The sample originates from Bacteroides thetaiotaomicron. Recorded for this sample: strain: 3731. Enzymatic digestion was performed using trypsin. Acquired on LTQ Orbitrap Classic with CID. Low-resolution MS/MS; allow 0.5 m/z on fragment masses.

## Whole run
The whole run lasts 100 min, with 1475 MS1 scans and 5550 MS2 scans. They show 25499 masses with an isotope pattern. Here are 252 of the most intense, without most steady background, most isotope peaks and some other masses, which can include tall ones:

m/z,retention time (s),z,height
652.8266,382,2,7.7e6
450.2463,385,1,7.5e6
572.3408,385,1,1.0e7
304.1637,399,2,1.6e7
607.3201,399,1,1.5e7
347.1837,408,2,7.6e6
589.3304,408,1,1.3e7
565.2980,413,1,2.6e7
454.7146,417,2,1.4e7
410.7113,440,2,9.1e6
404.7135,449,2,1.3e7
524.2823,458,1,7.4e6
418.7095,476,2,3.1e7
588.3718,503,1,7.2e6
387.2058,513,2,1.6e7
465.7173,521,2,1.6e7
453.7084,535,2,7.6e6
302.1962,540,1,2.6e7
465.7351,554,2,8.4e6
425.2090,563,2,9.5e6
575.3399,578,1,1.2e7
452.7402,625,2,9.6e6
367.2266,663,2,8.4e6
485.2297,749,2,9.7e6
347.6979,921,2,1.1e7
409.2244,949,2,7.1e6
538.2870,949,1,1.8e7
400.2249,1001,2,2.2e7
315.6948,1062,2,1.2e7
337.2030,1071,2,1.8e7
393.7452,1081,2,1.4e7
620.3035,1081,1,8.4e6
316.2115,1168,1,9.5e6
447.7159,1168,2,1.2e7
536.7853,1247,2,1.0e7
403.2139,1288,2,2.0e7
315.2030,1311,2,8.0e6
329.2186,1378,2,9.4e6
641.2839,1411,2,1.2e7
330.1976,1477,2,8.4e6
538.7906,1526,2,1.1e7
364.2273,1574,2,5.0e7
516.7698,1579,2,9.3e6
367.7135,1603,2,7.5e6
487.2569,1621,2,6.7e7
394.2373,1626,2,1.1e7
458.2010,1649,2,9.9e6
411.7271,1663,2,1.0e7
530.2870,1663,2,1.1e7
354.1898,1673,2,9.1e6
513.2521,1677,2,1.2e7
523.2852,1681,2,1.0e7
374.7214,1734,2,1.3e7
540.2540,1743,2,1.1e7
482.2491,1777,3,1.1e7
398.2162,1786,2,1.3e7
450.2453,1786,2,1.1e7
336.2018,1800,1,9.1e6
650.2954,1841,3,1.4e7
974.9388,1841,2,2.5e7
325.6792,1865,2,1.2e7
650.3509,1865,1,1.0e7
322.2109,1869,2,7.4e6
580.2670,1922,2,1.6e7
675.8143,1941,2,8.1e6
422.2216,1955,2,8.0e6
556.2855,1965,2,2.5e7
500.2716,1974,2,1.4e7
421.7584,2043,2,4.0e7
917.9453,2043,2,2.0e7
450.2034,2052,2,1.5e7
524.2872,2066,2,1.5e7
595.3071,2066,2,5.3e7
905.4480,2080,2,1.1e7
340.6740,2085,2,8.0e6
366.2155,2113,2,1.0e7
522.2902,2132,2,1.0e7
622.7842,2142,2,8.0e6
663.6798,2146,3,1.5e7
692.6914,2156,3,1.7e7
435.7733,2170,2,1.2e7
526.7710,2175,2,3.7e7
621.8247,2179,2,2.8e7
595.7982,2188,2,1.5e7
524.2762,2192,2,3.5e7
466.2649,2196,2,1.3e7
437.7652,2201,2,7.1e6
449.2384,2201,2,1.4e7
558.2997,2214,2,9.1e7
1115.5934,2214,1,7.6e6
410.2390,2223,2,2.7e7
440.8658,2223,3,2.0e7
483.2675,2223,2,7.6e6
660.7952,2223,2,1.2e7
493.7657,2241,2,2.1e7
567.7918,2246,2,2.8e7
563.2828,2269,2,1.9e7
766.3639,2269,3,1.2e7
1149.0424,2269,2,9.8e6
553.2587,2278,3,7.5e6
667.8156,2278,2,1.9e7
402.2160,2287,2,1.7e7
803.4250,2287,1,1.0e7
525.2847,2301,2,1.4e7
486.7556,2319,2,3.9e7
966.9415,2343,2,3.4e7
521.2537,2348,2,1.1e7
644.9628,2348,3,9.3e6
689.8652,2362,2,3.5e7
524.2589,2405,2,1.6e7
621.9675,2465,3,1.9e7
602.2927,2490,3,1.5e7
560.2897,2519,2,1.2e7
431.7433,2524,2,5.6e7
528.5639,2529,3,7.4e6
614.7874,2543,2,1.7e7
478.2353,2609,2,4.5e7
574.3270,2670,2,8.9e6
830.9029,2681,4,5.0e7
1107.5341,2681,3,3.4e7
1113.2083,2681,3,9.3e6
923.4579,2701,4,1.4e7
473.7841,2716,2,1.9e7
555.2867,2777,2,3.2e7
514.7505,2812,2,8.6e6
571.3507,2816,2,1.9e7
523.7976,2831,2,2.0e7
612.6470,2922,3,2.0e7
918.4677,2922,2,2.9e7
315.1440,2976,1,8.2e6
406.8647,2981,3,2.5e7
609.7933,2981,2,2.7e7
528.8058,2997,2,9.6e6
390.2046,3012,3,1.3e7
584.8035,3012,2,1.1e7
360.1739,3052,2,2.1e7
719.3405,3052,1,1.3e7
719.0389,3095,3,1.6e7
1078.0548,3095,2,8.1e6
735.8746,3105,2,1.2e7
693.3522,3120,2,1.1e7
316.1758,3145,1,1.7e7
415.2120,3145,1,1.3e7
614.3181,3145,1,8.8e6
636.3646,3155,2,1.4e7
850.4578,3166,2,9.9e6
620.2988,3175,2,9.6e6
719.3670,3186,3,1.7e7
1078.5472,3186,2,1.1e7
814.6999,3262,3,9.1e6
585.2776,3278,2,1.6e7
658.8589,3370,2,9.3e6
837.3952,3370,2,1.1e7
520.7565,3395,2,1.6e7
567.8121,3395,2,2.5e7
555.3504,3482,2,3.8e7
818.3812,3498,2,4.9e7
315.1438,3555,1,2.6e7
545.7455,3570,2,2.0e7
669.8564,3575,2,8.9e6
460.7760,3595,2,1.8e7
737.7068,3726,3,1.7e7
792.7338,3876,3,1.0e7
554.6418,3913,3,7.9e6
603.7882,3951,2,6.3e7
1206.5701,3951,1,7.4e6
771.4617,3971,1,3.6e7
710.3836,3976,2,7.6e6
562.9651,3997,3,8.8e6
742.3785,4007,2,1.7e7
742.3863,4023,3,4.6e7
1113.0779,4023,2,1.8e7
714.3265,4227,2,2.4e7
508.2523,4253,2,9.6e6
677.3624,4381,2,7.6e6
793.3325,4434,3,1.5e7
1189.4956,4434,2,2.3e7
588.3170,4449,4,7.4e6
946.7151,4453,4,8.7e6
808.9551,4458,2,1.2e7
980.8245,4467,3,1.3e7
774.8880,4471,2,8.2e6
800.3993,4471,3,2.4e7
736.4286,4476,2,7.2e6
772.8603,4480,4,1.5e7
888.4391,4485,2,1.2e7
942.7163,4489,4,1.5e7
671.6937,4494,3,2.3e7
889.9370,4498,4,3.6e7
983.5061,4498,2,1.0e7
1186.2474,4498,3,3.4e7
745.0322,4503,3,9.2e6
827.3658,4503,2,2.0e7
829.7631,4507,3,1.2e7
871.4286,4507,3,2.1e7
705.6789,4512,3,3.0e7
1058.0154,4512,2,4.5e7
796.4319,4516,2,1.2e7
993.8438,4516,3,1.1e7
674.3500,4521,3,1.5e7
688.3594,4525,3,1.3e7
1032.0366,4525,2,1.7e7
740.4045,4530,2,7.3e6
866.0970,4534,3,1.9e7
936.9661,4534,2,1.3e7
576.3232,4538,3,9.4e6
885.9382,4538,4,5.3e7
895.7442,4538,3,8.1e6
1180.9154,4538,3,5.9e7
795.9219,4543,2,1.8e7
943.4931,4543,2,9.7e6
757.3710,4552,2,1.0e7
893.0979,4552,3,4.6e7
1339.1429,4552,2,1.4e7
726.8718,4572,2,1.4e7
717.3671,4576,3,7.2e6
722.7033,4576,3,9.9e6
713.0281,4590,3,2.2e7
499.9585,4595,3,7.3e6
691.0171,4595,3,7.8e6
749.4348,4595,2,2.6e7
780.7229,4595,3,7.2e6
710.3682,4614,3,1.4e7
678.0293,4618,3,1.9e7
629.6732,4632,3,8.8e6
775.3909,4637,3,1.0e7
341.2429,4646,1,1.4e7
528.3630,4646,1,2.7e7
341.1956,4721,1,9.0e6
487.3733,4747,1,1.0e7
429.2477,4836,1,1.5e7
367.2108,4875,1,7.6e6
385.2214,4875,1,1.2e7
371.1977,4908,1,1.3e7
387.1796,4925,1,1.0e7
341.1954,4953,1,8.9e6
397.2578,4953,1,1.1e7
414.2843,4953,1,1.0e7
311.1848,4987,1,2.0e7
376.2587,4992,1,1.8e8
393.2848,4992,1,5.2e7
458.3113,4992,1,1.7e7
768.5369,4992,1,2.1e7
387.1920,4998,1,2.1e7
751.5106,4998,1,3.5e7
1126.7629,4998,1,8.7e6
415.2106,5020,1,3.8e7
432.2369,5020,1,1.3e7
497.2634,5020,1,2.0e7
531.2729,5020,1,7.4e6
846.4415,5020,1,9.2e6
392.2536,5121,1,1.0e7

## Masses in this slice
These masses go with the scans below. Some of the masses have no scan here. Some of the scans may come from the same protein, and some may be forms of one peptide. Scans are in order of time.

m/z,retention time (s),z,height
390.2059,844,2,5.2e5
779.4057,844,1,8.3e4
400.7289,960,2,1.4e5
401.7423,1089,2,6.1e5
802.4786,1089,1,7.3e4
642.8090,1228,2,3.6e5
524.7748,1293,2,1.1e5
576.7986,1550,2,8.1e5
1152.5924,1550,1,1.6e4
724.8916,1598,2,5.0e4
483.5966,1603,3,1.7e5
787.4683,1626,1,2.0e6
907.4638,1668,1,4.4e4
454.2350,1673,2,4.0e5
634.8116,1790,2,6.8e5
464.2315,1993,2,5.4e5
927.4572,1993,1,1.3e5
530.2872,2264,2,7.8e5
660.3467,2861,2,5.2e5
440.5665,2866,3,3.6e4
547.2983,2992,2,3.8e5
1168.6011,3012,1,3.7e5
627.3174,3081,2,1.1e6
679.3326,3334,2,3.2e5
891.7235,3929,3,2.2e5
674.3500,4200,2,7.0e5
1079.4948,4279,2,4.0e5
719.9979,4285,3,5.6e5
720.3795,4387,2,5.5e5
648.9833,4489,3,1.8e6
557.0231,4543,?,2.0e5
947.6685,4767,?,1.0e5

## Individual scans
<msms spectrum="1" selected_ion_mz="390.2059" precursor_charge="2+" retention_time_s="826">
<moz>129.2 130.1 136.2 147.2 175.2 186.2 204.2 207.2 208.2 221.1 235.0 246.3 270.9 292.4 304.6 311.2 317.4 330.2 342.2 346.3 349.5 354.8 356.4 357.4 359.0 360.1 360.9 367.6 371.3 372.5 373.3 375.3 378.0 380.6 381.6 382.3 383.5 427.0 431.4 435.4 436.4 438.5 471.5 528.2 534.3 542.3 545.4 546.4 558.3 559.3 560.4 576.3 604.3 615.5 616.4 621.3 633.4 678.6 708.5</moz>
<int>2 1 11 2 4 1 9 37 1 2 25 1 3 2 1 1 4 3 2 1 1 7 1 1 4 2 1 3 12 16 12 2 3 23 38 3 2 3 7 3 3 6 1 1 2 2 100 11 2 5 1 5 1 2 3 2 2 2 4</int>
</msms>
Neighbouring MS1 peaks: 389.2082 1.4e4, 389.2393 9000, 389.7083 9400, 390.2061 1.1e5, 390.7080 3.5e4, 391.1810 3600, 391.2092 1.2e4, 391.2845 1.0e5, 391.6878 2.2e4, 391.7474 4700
Top hit: AYNNLGK
Match probability: 99%
Source protein: Tetratricopeptide repeat (ERS852511_04496, A0A0P0EPF9)
Annotated peaks: y1-H2O = 129.2; imm. Y = 136.2; y1 = 147.2; y2 = 204.2; a2 = 207.2; b2 = 235.0; y3 = 317.4; y6^2 = 354.8; parent-H2O^2 = 381.6; y4 = 431.4; y5 = 545.4; y5 M+1 = 546.4; b5-NH3 = 559.3; b5-NH3 M+1 = 560.4; b5 = 576.3; b6-NH3 = 616.4; y6 = 708.5

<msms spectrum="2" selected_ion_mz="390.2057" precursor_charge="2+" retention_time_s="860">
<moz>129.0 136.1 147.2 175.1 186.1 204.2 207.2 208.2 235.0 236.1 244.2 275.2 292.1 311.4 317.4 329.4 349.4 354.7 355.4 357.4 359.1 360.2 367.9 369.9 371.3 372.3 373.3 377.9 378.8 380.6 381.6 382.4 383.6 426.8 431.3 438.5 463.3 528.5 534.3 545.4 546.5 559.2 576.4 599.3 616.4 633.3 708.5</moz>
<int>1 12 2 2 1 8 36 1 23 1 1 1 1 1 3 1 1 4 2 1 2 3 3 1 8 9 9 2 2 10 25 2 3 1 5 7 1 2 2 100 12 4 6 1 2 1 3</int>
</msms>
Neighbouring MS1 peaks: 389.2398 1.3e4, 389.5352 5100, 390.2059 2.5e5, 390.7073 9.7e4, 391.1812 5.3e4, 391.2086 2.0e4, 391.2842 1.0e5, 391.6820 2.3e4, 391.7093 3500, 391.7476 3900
Same precursor as scan 1. Recurring here: that scan's b2, b5, y2, y3, y4, y5 and y6.
Top hit: AYNNLGK
Match probability: 99%
Source protein: Tetratricopeptide repeat (ERS852511_04496, A0A0P0EPF9)
Annotated peaks: imm. Y = 136.1; y2 = 204.2; a2 = 207.2; b2 = 235.0; y3 = 317.4; parent-H2O^2 = 381.6; y4 = 431.3; y5 = 545.4; y5 M+1 = 546.5; b5-NH3 = 559.2; b5 = 576.4; b6-NH3 = 616.4; y6 = 708.5

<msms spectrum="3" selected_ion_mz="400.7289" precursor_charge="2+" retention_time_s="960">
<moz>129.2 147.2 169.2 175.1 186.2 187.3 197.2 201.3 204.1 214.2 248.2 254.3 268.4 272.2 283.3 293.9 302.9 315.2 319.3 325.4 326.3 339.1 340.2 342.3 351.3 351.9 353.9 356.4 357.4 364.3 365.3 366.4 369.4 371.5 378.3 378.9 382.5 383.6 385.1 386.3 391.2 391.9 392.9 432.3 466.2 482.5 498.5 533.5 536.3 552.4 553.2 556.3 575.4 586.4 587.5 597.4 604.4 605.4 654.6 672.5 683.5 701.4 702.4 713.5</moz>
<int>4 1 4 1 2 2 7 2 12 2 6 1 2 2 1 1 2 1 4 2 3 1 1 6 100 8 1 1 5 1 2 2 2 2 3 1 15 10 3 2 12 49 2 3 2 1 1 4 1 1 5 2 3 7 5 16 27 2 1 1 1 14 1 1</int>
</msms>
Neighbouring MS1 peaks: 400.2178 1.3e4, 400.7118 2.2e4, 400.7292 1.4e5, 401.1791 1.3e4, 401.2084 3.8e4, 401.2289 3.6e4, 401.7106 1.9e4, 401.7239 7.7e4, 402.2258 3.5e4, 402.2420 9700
Top hit: VPATIN[+0.9840]GK
Match probability: 99%
Source protein: Tetratricopeptide repeat (ERS852511_04496, A0A0P0EPF9)
Annotated peaks: y1-H2O = 129.2; a2 = 169.2; b2 = 197.2; y2 = 204.1; y6^2 = 302.9; y3 = 319.3; y7^2 or b4-H2O = 351.3; parent-H2O^2 = 391.9; y4 = 432.3; y5 = 533.5; y6-H2O = 586.4; b6 = 597.4; y6 = 604.4; y6 M+1 = 605.4; y7 = 701.4; y7 M+1 = 702.4

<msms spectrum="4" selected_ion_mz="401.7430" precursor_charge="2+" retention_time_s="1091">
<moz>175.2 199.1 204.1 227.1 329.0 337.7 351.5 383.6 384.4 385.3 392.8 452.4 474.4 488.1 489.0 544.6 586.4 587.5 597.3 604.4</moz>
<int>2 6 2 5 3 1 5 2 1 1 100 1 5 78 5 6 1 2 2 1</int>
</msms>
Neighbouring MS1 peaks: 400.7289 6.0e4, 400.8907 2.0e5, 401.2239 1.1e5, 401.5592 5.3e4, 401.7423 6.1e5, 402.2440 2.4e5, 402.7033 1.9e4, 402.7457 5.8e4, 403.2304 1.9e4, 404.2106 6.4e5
Top hit: AGTVTVVR
Match probability: 85%
Other candidates: KSIALDR - 5%
Source protein: Nitroreductase (KHY35_19465, A0A943HUJ0)
Annotated peaks (first sequence): parent-H2O^2 = 392.8; y4 = 474.4

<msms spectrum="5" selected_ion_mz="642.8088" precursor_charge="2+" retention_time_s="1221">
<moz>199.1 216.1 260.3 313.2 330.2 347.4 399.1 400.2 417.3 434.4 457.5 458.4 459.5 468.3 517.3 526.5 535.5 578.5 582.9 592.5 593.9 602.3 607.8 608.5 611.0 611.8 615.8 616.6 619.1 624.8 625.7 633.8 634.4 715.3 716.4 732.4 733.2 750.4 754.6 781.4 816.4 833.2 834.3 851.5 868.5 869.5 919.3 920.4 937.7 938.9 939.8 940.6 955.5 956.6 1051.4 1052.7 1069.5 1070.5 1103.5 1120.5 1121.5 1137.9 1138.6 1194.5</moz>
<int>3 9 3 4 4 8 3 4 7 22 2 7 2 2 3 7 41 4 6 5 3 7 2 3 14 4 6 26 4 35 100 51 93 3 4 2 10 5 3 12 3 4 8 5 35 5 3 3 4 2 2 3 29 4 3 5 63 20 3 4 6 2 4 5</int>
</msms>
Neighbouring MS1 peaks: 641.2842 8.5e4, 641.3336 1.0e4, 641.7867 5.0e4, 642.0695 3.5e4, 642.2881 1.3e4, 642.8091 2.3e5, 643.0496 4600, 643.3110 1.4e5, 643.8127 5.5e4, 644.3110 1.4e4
Top hit: TNNSSM[+15.9949]VTSSLK
Match probability: 99%
Source protein: Tetratricopeptide repeat (ERS852511_04496, A0A0P0EPF9)
Annotated peaks: b2-NH3 = 199.1; b2 = 216.1; y2 = 260.3; b3-NH3 = 313.2; y3 = 347.4; b4-H2O = 399.1; b4-NH3 = 400.2; y4 = 434.4; y5-H2O = 517.3; y5 or y10^2 = 535.5; y6-H2O = 616.6; parent-H2O^2 = 633.8; y6 = 634.4; b7-H2O = 732.4; b7-NH3 = 733.2; b7 = 750.4; y7 = 781.4; b8-NH3 = 834.3; y8 = 868.5; y8 M+1 = 869.5; b9-H2O = 920.4; y9 = 955.5; y9 M+1 = 956.6; y10 = 1069.5; y10 M+1 = 1070.5; b11-H2O = 1120.5; b11-NH3 = 1121.5; b11 = 1138.6

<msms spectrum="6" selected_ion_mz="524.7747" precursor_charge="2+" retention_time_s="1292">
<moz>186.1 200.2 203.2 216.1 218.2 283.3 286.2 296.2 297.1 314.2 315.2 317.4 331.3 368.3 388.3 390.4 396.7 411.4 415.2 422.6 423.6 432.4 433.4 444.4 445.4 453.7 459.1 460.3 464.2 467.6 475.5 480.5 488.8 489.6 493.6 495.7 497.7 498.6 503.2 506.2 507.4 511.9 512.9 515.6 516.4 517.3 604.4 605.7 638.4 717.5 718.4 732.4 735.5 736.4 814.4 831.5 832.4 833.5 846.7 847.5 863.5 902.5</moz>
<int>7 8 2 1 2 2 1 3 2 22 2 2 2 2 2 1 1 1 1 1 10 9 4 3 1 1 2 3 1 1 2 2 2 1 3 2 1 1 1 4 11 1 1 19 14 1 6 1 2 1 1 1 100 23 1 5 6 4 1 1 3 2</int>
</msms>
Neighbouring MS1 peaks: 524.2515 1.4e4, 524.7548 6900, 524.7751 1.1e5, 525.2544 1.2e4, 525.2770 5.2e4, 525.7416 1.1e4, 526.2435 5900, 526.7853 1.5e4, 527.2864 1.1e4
Top hit: GGAQPYSAVAK
Match probability: 99%
Source protein: Pilus assembly protein N-terminal domain-containing protein (DW011_25640, A0A0P0F8L0)
Annotated peaks: b3 = 186.1; y2-H2O = 200.2; y2 = 218.2; b4-H2O = 296.2; b4 = 314.2; y4 = 388.3; y8-H2O^2 = 423.6; y8^2 = 432.4; y5 = 475.5; parent-H2O^2 = 515.6; y7 = 735.5; y7 M+1 = 736.4; b9 = 831.5; y8 = 863.5; b10 = 902.5

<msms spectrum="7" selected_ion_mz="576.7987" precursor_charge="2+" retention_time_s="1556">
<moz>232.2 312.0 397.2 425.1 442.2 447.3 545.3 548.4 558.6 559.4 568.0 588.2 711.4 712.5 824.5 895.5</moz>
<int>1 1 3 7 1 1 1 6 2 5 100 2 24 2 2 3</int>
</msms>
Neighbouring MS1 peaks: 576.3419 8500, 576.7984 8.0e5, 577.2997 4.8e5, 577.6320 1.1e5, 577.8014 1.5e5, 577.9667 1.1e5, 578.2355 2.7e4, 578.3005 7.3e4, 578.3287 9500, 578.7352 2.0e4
Top hit: QEAIYTQATK
Match probability: 99%
Source protein: Tetratricopeptide repeat (ERS852511_04496, A0A0P0EPF9)
Annotated peaks: y4 = 447.3; y5 = 548.4; parent-H2O^2 = 568.0; y6 = 711.4; y6 M+1 = 712.5; y7 = 824.5; y8 = 895.5

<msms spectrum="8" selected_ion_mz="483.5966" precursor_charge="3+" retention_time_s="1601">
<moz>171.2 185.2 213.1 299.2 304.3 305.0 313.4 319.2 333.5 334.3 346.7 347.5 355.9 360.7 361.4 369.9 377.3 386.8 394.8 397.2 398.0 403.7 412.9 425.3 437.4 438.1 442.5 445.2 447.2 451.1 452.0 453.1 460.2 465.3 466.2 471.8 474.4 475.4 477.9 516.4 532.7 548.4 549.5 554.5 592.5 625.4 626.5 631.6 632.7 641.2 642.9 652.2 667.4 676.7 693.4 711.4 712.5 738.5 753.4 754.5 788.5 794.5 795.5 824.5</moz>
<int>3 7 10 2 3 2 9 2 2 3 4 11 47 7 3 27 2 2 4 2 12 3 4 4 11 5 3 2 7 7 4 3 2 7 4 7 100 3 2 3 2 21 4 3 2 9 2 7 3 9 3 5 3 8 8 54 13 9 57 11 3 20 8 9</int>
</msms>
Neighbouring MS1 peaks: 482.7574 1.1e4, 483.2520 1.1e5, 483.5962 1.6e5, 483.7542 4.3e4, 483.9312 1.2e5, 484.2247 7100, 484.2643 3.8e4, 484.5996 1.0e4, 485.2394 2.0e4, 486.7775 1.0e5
Against scan 7, this peptide measures about 296.19 Da heavier. Recurring here: that scan's y5, y6 and y7.
Top hit: PAKQEAIYTQATK
Match probability: 99%
Source protein: Tetratricopeptide repeat (ERS852511_04496, A0A0P0EPF9)
Annotated peaks: b4^2 = 213.1; b6^2 = 313.4; y3 = 319.2; y6-H2O^2 = 347.5; y6^2 = 355.9; b7^2 = 369.9; y7^2 = 412.9; b4 = 425.3; y5 = 548.4; y5 M+1 = 549.5; b5 = 554.5; b6 = 625.4; b6 M+1 = 626.5; y11^2 = 641.2; y6 = 711.4; y6 M+1 = 712.5; b7 = 738.5; y7 = 824.5

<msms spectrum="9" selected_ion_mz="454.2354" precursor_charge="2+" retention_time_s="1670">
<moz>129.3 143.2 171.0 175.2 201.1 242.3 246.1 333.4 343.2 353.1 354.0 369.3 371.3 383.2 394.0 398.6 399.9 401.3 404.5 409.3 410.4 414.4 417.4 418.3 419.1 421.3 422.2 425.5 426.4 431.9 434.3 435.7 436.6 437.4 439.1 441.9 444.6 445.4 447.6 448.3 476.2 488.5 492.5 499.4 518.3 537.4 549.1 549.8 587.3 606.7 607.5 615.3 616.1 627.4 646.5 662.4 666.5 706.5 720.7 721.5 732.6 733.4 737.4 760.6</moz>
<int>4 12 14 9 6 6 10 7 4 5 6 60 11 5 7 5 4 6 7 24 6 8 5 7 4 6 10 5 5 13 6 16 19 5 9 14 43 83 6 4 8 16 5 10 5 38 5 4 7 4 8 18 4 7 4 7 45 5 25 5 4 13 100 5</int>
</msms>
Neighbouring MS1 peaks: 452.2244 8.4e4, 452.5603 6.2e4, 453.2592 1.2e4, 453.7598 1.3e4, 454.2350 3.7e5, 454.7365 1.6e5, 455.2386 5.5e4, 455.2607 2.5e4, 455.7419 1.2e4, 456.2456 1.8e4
Top hit: GLAEQYAR
Match probability: 99%
Source protein: SDR family NAD(P)-dependent oxidoreductase (GAN75_14445, A0A7J5JU80)
Annotated peaks: a2 = 143.2; y1 = 175.2; b3 = 242.3; y2 = 246.1; y6^2 = 369.3; b4 = 371.3; y3 = 409.3; y3 M+1 = 410.4; parent-H2O^2 = 445.4; b5 = 499.4; y4 = 537.4; b6 = 662.4; y5 = 666.5; b7 = 733.4; y6 = 737.4

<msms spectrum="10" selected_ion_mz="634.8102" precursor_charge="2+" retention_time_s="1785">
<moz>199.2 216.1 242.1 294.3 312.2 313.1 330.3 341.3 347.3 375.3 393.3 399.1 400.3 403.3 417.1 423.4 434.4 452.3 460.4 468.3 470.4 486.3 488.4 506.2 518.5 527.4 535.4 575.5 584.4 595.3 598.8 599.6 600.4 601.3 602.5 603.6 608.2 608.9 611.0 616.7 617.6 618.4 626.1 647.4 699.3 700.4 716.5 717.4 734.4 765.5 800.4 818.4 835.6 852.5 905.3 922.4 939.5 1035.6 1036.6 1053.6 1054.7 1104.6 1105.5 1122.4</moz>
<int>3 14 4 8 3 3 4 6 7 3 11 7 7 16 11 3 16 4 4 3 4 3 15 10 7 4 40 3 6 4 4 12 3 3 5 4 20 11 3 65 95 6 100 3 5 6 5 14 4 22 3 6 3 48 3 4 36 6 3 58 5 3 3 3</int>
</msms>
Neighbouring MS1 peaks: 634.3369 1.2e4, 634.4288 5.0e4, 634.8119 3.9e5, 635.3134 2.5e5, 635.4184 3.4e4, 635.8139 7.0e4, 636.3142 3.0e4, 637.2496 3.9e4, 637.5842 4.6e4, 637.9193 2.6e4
Compared with scan 5, the neutral mass is about 16.00 Da lighter. Shared peaks include that scan's b2, y3 and y4. Shifted by that mass: scan 5's b7 to 734.4, b11 to 1122.4, y7 to 765.5, y8 to 852.5, y9 to 939.5.
Top hit: TNNSSMVTSSLK
Match probability: 99%
Source protein: Tetratricopeptide repeat (ERS852511_04496, A0A0P0EPF9)
Annotated peaks: b2-NH3 = 199.2; b2 = 216.1; b3-H2O = 312.2; y3 = 347.3; b4-H2O = 399.1; b4 = 417.1; y4 = 434.4; y9^2 = 470.4; b5-H2O = 486.3; y10^2 = 527.4; y5 = 535.4; y11^2 = 584.4; parent-H2O^2 = 626.1; b7-NH3 = 717.4; b7 = 734.4; y7 = 765.5; b8-NH3 = 818.4; y8 = 852.5; b9 = 922.4; y9 = 939.5; y10-H2O = 1035.6; y10 = 1053.6; y10 M+1 = 1054.7; b11-H2O = 1104.6; b11 = 1122.4

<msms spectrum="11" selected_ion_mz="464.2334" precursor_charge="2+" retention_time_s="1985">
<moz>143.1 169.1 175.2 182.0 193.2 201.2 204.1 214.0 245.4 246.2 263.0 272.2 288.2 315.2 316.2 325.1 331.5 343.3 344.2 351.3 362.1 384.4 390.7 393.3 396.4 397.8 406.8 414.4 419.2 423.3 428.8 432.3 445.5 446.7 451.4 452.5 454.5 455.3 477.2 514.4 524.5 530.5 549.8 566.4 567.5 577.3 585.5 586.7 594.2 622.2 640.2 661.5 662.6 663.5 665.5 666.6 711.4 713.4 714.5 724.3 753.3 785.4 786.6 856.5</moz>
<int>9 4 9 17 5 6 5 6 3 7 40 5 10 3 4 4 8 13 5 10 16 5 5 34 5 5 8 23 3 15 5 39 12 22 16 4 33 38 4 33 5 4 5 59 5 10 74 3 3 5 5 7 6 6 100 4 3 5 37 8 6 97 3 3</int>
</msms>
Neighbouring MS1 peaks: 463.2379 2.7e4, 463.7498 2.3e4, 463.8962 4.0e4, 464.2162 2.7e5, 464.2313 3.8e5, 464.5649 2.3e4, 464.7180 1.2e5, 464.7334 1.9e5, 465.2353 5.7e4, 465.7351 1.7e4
Top hit: AAAEAYFGK
Match probability: 99%
Source protein: Tetratricopeptide repeat (ERS852511_04496, A0A0P0EPF9)
Annotated peaks: b2 = 143.1; y2 = 204.1; a4 = 315.2; b4-H2O = 325.1; b4 = 343.3; y3 = 351.3; y7^2 = 393.3; b5 = 414.4; y8^2 = 428.8; parent-H2O^2 = 455.3; y4 = 514.4; b6 = 577.3; y5 = 585.5; y5 M+1 = 586.7; y6 = 714.5; y7 = 785.4; y7 M+1 = 786.6; y8 = 856.5

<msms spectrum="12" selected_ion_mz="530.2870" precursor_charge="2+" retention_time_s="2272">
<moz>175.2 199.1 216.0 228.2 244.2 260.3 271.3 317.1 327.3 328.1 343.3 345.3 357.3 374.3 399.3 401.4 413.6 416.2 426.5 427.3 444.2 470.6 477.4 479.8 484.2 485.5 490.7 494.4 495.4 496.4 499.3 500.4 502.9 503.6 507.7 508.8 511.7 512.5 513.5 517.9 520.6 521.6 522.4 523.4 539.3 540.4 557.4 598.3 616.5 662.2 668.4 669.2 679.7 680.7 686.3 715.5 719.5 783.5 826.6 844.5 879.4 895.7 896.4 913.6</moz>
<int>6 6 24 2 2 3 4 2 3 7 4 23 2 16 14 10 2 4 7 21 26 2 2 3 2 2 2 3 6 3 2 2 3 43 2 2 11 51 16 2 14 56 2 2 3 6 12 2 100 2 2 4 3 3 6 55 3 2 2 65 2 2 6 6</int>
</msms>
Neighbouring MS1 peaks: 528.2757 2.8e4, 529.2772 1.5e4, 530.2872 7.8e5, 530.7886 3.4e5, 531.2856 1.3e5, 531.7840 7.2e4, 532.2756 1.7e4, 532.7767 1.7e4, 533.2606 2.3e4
Top hit: TNEVLENIK
Match probability: 99%
Source protein: Nitroreductase (KHY35_19465, A0A943HUJ0)
Annotated peaks: b2-NH3 = 199.1; b2 = 216.0; y2 = 260.3; b3-H2O = 327.3; b3-NH3 = 328.1; b3 = 345.3; y3-NH3 = 357.3; y3 = 374.3; a4 = 416.2; b4-NH3 = 427.3; b4 = 444.2; y4 = 503.6; parent-H2O^2 = 521.6; b5-H2O = 539.3; b5-NH3 = 540.4; b5 = 557.4; y5 = 616.5; b6-H2O = 668.4; b6-NH3 = 669.2; b6 = 686.3; y6 = 715.5; b7-NH3 = 783.5; y7-H2O = 826.6; y7 = 844.5; b8-NH3 = 896.4; b8 = 913.6

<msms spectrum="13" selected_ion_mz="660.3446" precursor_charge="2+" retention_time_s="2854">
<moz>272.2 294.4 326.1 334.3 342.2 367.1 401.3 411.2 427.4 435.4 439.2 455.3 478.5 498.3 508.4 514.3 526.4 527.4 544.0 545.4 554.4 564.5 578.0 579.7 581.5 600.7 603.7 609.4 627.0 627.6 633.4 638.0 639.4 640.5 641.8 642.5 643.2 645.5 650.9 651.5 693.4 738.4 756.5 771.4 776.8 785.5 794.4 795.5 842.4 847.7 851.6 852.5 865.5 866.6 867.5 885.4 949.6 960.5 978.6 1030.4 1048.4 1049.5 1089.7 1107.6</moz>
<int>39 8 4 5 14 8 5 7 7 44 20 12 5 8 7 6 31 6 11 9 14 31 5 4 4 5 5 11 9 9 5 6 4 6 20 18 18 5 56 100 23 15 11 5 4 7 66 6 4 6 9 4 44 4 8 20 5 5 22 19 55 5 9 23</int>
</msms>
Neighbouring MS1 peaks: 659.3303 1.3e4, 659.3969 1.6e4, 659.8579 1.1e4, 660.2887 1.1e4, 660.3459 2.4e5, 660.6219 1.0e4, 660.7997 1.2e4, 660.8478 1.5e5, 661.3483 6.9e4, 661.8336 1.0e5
Top hit: LVELATEEYPR
Match probability: 99%
Source protein: Probable nicotinate-nucleotide adenylyltransferase (nadD, Q8A675)
Annotated peaks: y2 = 272.2; b3 = 342.2; a4 = 427.4; y3 = 435.4; b4 = 455.3; b5-H2O = 508.4; b5 = 526.4; b5 M+1 = 527.4; y9-H2O^2 = 545.4; y9^2 = 554.4; y4 = 564.5; b6-H2O = 609.4; parent-H2O^2 = 651.5; y5 = 693.4; b7-H2O = 738.4; b7 = 756.5; y6 = 794.4; y6 M+1 = 795.5; y7 = 865.5; y7 M+1 = 866.6; b8-H2O = 867.5; b8 = 885.4; y8-H2O = 960.5; y8 = 978.6; b9 = 1048.4; b9 M+1 = 1049.5; y9 = 1107.6

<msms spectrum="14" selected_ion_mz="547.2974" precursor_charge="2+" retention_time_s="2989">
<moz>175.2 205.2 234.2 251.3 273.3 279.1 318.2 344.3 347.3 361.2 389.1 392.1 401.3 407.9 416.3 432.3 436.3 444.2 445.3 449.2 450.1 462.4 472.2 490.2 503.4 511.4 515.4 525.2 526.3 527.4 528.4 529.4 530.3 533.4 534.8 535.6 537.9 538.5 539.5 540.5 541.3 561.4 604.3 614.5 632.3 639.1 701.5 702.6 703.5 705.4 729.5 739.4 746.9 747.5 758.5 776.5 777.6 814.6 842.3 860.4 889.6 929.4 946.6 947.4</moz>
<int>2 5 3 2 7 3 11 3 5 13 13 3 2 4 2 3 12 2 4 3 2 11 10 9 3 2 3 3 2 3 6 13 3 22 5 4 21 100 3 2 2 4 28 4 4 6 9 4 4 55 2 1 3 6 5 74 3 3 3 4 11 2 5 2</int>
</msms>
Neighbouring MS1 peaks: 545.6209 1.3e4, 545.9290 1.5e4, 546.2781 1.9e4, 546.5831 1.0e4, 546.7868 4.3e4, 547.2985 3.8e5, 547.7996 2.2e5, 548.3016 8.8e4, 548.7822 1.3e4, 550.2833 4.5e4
Top hit: FGIATAADLSK
Match probability: 99%
Source protein: Thioredoxin reductase (trxB, A0A1H7LUK8)
Annotated peaks: b2 = 205.2; y2 = 234.2; b3 = 318.2; y3 = 347.3; a4 = 361.2; b4 or y8^2 = 389.1; y9-H2O^2 = 436.3; y4-H2O = 444.2; y4 = 462.4; b5-H2O = 472.2; b5 = 490.2; y5-H2O = 515.4; y5 = 533.4; parent-H2O^2 = 538.5; b6 = 561.4; y6 = 604.3; b7-H2O = 614.5; b7 = 632.3; y7 = 705.4; b8 = 747.5; y8-H2O = 758.5; y8 = 776.5; y8 M+1 = 777.6; b9 = 860.4; y9 = 889.6; y10 = 946.6

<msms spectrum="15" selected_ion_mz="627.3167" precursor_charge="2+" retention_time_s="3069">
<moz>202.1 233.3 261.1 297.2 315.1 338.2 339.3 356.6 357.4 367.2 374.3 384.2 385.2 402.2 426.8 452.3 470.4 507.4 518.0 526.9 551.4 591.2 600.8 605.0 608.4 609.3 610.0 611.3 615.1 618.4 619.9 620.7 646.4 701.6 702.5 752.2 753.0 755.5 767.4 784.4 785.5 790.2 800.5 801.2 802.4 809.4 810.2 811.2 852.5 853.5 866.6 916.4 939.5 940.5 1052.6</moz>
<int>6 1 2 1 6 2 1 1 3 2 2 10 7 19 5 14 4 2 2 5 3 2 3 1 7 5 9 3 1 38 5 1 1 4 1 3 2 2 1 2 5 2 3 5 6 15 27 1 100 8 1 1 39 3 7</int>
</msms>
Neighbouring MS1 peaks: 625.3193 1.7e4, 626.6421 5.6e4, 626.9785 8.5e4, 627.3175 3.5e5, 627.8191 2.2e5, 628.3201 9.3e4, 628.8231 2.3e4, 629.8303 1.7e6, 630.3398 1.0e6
Top hit: SNLSPFGVNYR
Match probability: 99%
Source protein: Outer membrane protein beta-barrel domain-containing protein (ERS852557_03640, A0A174VIU7)
Annotated peaks: b2 = 202.1; b3 = 315.1; y2 = 338.2; b4-H2O = 384.2; b4 = 402.2; y7^2 = 426.8; y3 = 452.3; y8^2 = 470.4; y9^2 = 526.9; y4 = 551.4; y5 = 608.4; parent-H2O^2 = 618.4; b8-NH3 = 785.5; b8 = 802.4; y7 = 852.5; y7 M+1 = 853.5; y8 = 939.5; y8 M+1 = 940.5; y9 = 1052.6

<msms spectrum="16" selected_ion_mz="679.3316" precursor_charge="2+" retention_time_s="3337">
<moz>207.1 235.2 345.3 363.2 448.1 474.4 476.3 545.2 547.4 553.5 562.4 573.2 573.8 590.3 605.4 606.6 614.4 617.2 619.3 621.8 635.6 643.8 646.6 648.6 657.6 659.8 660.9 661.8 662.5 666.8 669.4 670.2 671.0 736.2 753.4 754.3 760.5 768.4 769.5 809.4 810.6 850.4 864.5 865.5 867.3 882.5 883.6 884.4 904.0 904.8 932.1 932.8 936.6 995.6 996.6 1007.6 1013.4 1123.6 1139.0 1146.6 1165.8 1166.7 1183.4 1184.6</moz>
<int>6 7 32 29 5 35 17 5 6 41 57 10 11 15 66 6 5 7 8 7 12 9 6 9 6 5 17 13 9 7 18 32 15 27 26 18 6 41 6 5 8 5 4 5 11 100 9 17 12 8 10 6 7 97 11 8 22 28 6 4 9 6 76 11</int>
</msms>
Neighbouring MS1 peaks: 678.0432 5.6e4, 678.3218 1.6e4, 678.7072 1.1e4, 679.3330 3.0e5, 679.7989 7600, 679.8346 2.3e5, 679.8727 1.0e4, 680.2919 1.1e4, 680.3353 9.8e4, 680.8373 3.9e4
Top hit: AYQINYMEGLR
Match probability: 99%
Source protein: SDR family NAD(P)-dependent oxidoreductase (GAN75_14445, A0A7J5JU80)
Annotated peaks: a2 = 207.1; b2 = 235.2; y3 = 345.3; b3 = 363.2; y4 = 474.4; b4 = 476.3; y9-H2O^2 = 553.5; y9^2 = 562.4; b5-NH3 = 573.2; b5 = 590.3; y5 = 605.4; y5 M+1 = 606.6; y10^2 = 643.8; parent-H2O^2 = 670.2; b6-NH3 = 736.2; b6 = 753.4; y6 = 768.4; y6 M+1 = 769.5; y7-H2O = 864.5; y7-NH3 = 865.5; b7-NH3 = 867.3; y7 = 882.5; y7 M+1 = 883.6; b7 = 884.4; y8 = 995.6; y8 M+1 = 996.6; b8 = 1013.4; y9 = 1123.6; b10 = 1183.4; b10 M+1 = 1184.6

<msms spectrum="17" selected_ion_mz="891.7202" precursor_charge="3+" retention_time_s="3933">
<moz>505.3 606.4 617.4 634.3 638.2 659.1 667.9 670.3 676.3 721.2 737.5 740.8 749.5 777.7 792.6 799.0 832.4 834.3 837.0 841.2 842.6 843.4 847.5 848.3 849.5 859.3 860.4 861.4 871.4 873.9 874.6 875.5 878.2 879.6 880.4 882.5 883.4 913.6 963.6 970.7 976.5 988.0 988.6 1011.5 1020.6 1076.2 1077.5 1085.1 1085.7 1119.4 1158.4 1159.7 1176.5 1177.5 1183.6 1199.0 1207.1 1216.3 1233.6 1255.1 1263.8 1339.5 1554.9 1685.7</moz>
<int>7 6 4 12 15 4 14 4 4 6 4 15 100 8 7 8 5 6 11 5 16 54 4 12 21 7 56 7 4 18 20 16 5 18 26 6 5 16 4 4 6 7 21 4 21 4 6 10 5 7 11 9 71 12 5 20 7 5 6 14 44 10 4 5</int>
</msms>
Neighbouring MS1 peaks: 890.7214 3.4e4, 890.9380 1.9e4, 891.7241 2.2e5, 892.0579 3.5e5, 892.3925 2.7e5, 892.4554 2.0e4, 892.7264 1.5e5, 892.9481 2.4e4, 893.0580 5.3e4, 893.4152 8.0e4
Top hit: LEEFDDVQTVYTNMKPEEGGNEE
Match probability: 99%
Source protein: Probable transcriptional regulatory protein BT_0627 (BT_0627, Q8AA38)
Annotated peaks: y5 = 505.3; y6 or b5 = 634.3; y12^2 = 667.9; b11^2 = 670.3; y13-H2O^2 or y13-NH3^2 = 740.8; y13^2 or b6 = 749.5; y14^2 = 799.0; b14^2 = 843.4; b7 = 848.3; y15^2 = 849.5; y8 = 860.4; y8 M+1 = 861.4; y16^2 = 913.6; b8 = 976.5; y9 = 988.6; y18^2 or b17^2 = 1020.6; b18-H2O^2 = 1076.2; b9 = 1077.5; b18^2 = 1085.1; y10 = 1119.4; b10-NH3 = 1159.7; b10 = 1176.5; b10 M+1 = 1177.5; b21^2 = 1199.0; y21-H2O^2 = 1207.1; y21^2 = 1216.3; y11 = 1233.6; b22^2 = 1263.8; b11 = 1339.5; b13 = 1554.9; b14 = 1685.7

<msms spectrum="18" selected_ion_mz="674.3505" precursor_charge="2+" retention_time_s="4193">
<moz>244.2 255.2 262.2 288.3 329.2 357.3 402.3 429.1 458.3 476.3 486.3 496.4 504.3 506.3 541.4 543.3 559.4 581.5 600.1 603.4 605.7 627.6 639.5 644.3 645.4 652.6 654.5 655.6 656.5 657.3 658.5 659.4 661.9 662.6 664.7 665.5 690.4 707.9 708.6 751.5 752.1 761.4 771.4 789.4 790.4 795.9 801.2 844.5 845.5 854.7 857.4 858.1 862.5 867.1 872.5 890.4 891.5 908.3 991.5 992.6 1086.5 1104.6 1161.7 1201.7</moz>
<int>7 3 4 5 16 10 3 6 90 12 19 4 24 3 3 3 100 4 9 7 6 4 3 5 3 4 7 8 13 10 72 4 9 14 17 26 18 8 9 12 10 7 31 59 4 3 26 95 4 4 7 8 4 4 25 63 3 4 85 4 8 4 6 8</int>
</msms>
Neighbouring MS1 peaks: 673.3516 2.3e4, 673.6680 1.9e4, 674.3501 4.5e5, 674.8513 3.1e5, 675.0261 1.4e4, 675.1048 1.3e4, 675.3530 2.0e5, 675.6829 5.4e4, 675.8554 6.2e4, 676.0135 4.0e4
Top hit: GEGLFWVTPVDK
Match probability: 99%
Source protein: SDR family NAD(P)-dependent oxidoreductase (GAN75_14445, A0A7J5JU80)
Annotated peaks: y2 = 262.2; a4 = 329.2; b4 = 357.3; y4 = 458.3; a5 = 476.3; b5-H2O = 486.3; y8^2 = 496.4; b5 = 504.3; y5-H2O = 541.4; y5 = 559.4; y10^2 = 581.5; y6 = 658.5; y6 M+1 = 659.4; parent-H2O^2 = 665.5; b6 = 690.4; a7 = 761.4; b7-H2O = 771.4; b7 = 789.4; b7 M+1 = 790.4; y7 = 844.5; y7 M+1 = 845.5; a8 = 862.5; b8-H2O = 872.5; b8 = 890.4; b8 M+1 = 891.5; y8 = 991.5; y8 M+1 = 992.6; b10 = 1086.5; y9 = 1104.6; y10 = 1161.7; b11 = 1201.7

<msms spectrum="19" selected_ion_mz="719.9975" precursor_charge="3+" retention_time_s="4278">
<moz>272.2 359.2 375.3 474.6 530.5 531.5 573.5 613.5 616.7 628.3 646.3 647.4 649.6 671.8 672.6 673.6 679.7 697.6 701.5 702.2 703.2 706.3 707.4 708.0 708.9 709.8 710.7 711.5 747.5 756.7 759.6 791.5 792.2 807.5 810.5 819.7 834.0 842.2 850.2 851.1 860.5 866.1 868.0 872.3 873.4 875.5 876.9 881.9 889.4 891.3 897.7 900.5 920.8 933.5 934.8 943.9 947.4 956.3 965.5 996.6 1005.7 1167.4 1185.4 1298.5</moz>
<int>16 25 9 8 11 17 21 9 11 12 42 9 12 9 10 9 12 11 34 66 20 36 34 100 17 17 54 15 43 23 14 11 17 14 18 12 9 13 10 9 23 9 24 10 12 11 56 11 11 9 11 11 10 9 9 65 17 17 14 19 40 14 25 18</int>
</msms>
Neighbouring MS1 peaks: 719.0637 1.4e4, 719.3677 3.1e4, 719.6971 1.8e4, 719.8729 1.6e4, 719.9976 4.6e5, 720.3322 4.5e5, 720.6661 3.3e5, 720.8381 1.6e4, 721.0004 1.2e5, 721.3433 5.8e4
Top hit: EYIDTDEVGYIITDGDSPR
Match probability: 99%
Source protein: Thioredoxin reductase (trxB, A0A1H7LUK8)
Annotated peaks: y2 = 272.2; y3 = 359.2; y5 = 531.5; y6-H2O = 628.3; y6 = 646.3; y6 M+1 = 647.4; b12-H2O^2 = 697.6; b12^2 = 706.3; y7 = 747.5; y15^2 = 819.7; b15-H2O^2 = 834.0; y8 = 860.5; y16^2 = 876.9; b16^2 = 900.5; y17^2 = 933.5; b17^2 = 943.9; b8-H2O = 947.4; b8 = 965.5; b10 = 1185.4; b11 = 1298.5

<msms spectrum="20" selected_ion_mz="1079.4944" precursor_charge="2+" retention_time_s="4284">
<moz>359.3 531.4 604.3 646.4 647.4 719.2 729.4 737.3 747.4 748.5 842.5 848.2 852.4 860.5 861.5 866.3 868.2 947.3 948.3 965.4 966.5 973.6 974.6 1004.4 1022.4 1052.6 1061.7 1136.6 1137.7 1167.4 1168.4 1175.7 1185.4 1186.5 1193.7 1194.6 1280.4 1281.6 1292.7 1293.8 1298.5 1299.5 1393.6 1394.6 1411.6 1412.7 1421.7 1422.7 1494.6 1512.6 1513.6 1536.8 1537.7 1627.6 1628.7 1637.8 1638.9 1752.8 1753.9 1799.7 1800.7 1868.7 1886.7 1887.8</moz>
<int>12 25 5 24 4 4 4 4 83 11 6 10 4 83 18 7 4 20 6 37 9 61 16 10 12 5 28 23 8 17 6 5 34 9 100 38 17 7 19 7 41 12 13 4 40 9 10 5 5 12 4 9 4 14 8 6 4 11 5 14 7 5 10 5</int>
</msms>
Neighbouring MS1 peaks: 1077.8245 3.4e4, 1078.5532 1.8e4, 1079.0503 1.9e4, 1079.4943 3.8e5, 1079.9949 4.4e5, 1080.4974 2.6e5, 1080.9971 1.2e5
Same neutral mass as scan 19, in a different charge state and at about the same time. Shared peaks include scan 19's b8, b10, b11, y3, y5, y6, y7 and y8.
Top hit: EYIDTDEVGYIITDGDSPR
Match probability: 99%
Source protein: Thioredoxin reductase (trxB, A0A1H7LUK8)
Annotated peaks: y3 = 359.3; y5 = 531.4; b5-H2O = 604.3; y6 = 646.4; y6 M+1 = 647.4; b6-H2O = 719.2; y7-H2O = 729.4; b6 = 737.3; y7 = 747.4; y7 M+1 = 748.5; y8-H2O = 842.5; y8 = 860.5; y8 M+1 = 861.5; b7 = 866.3; b8-H2O = 947.3; b8-H2O M+1 = 948.3; b8 = 965.4; b8 M+1 = 966.5; y9 = 973.6; y9 M+1 = 974.6; b9-H2O = 1004.4; b9 = 1022.4; y10 = 1136.6; y10 M+1 = 1137.7; b10-H2O = 1167.4; b10-H2O M+1 = 1168.4; y11-H2O = 1175.7; b10 = 1185.4; b10 M+1 = 1186.5; y11 = 1193.7; y11 M+1 = 1194.6; b11-H2O = 1280.4; b11-H2O M+1 = 1281.6; y12 = 1292.7; y12 M+1 = 1293.8; b11 = 1298.5; b11 M+1 = 1299.5; b12-H2O = 1393.6; b12-H2O M+1 = 1394.6; b12 = 1411.6; b12 M+1 = 1412.7; y13 = 1421.7; y13 M+1 = 1422.7; b13-H2O = 1494.6; b13 = 1512.6; b13 M+1 = 1513.6; y14 = 1536.8; y14 M+1 = 1537.7; b14 = 1627.6; b14 M+1 = 1628.7; y15 = 1637.8; y15 M+1 = 1638.9; y16 = 1752.8; y16 M+1 = 1753.9; b16 = 1799.7; b16 M+1 = 1800.7; b17 = 1886.7; b17 M+1 = 1887.8

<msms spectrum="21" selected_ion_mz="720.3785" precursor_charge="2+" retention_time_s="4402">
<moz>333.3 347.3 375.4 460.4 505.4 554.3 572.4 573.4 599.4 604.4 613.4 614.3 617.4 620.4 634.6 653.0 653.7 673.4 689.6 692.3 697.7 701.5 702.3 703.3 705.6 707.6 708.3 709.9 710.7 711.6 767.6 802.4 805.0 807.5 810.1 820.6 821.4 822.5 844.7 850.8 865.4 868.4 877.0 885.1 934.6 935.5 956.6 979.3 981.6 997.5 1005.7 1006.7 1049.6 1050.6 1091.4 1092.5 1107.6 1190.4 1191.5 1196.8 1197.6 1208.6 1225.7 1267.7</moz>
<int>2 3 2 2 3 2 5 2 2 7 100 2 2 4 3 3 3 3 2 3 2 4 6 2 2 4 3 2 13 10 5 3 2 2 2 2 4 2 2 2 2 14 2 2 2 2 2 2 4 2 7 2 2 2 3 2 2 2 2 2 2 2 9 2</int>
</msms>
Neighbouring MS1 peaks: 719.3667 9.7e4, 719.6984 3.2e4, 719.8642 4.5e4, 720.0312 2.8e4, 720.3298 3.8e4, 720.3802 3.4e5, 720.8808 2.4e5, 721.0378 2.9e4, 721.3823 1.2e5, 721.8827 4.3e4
Top hit: TLPFITFDTATGR
Match probability: 99%
Source protein: META domain-containing protein (K0H07_02625, A0AAW4YZL9)
Annotated peaks: y5 = 505.4; b5 = 572.4; b5 M+1 = 573.4; y11^2 = 613.4; y6 = 620.4; b6 = 673.4; y7 = 767.6; b7-H2O = 802.4; b7 = 820.6; y8 = 868.4; b8 = 935.5; y9 = 981.6; y11 = 1225.7

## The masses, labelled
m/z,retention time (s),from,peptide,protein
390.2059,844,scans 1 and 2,AYNNLGK,Tetratricopeptide repeat (A0A0P0EPF9)
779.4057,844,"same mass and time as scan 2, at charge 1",AYNNLGK,Tetratricopeptide repeat (A0A0P0EPF9)
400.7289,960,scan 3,VPATIN[+0.9840]GK,Tetratricopeptide repeat (A0A0P0EPF9)
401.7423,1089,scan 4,AGTVTVVR,Nitroreductase (A0A943HUJ0)
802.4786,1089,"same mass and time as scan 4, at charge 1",AGTVTVVR,Nitroreductase (A0A943HUJ0)
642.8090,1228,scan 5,TNNSSM[+15.9949]VTSSLK,Tetratricopeptide repeat (A0A0P0EPF9)
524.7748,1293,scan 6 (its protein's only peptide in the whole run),GGAQPYSAVAK,Pilus assembly protein N-terminal domain-containing protein (A0A0P0F8L0) (rests on one peptide)
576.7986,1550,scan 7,QEAIYTQATK,Tetratricopeptide repeat (A0A0P0EPF9)
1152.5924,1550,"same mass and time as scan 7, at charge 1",QEAIYTQATK,Tetratricopeptide repeat (A0A0P0EPF9)
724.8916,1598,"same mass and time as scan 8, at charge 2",PAKQEAIYTQATK,Tetratricopeptide repeat (A0A0P0EPF9)
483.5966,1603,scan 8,PAKQEAIYTQATK,Tetratricopeptide repeat (A0A0P0EPF9)
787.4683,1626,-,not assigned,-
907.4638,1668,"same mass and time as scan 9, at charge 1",GLAEQYAR,SDR family NAD(P)-dependent oxidoreductase (A0A7J5JU80)
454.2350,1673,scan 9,GLAEQYAR,SDR family NAD(P)-dependent oxidoreductase (A0A7J5JU80)
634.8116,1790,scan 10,TNNSSMVTSSLK,Tetratricopeptide repeat (A0A0P0EPF9)
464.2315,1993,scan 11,AAAEAYFGK,Tetratricopeptide repeat (A0A0P0EPF9)
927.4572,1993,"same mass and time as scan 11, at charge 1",AAAEAYFGK,Tetratricopeptide repeat (A0A0P0EPF9)
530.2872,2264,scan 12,TNEVLENIK,Nitroreductase (A0A943HUJ0)
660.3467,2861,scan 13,LVELATEEYPR,nadD
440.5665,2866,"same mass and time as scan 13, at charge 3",LVELATEEYPR,nadD
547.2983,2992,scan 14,FGIATAADLSK,trxB
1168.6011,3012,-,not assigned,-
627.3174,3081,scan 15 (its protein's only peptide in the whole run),SNLSPFGVNYR,Outer membrane protein beta-barrel domain-containing protein (A0A174VIU7) (rests on one peptide)
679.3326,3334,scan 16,AYQINYMEGLR,SDR family NAD(P)-dependent oxidoreductase (A0A7J5JU80)
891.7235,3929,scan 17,LEEFDDVQTVYTNMKPEEGGNEE,BT_0627
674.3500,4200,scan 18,GEGLFWVTPVDK,SDR family NAD(P)-dependent oxidoreductase (A0A7J5JU80)
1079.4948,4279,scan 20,EYIDTDEVGYIITDGDSPR,trxB
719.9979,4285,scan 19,EYIDTDEVGYIITDGDSPR,trxB
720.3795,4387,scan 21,TLPFITFDTATGR,META domain-containing protein (A0AAW4YZL9)
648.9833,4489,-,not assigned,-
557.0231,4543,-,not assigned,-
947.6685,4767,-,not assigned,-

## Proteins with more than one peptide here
- Scans 1, 2, 3, 5, 7, 8, 10 and 11: 6 peptides of Tetratricopeptide repeat (ERS852511_04496, A0A0P0EPF9). These scans cover residues 46-53, 369-381, 389-395, 437-445 and 519-530 of its 563 residues.
- Scans 4 and 12: 2 peptides of Nitroreductase (KHY35_19465, A0A943HUJ0). These scans cover residues 3-11 and 182-189 of its 189 residues.
- Scans 9, 16 and 18: 3 peptides of SDR family NAD(P)-dependent oxidoreductase (GAN75_14445, A0A7J5JU80). These scans cover residues 16-23, 150-160 and 187-198 of its 238 residues.
- Scans 14, 19 and 20: 2 peptides of Thioredoxin reductase (trxB, A0A1H7LUK8). These scans cover residues 82-92 and 254-272 of its 316 residues.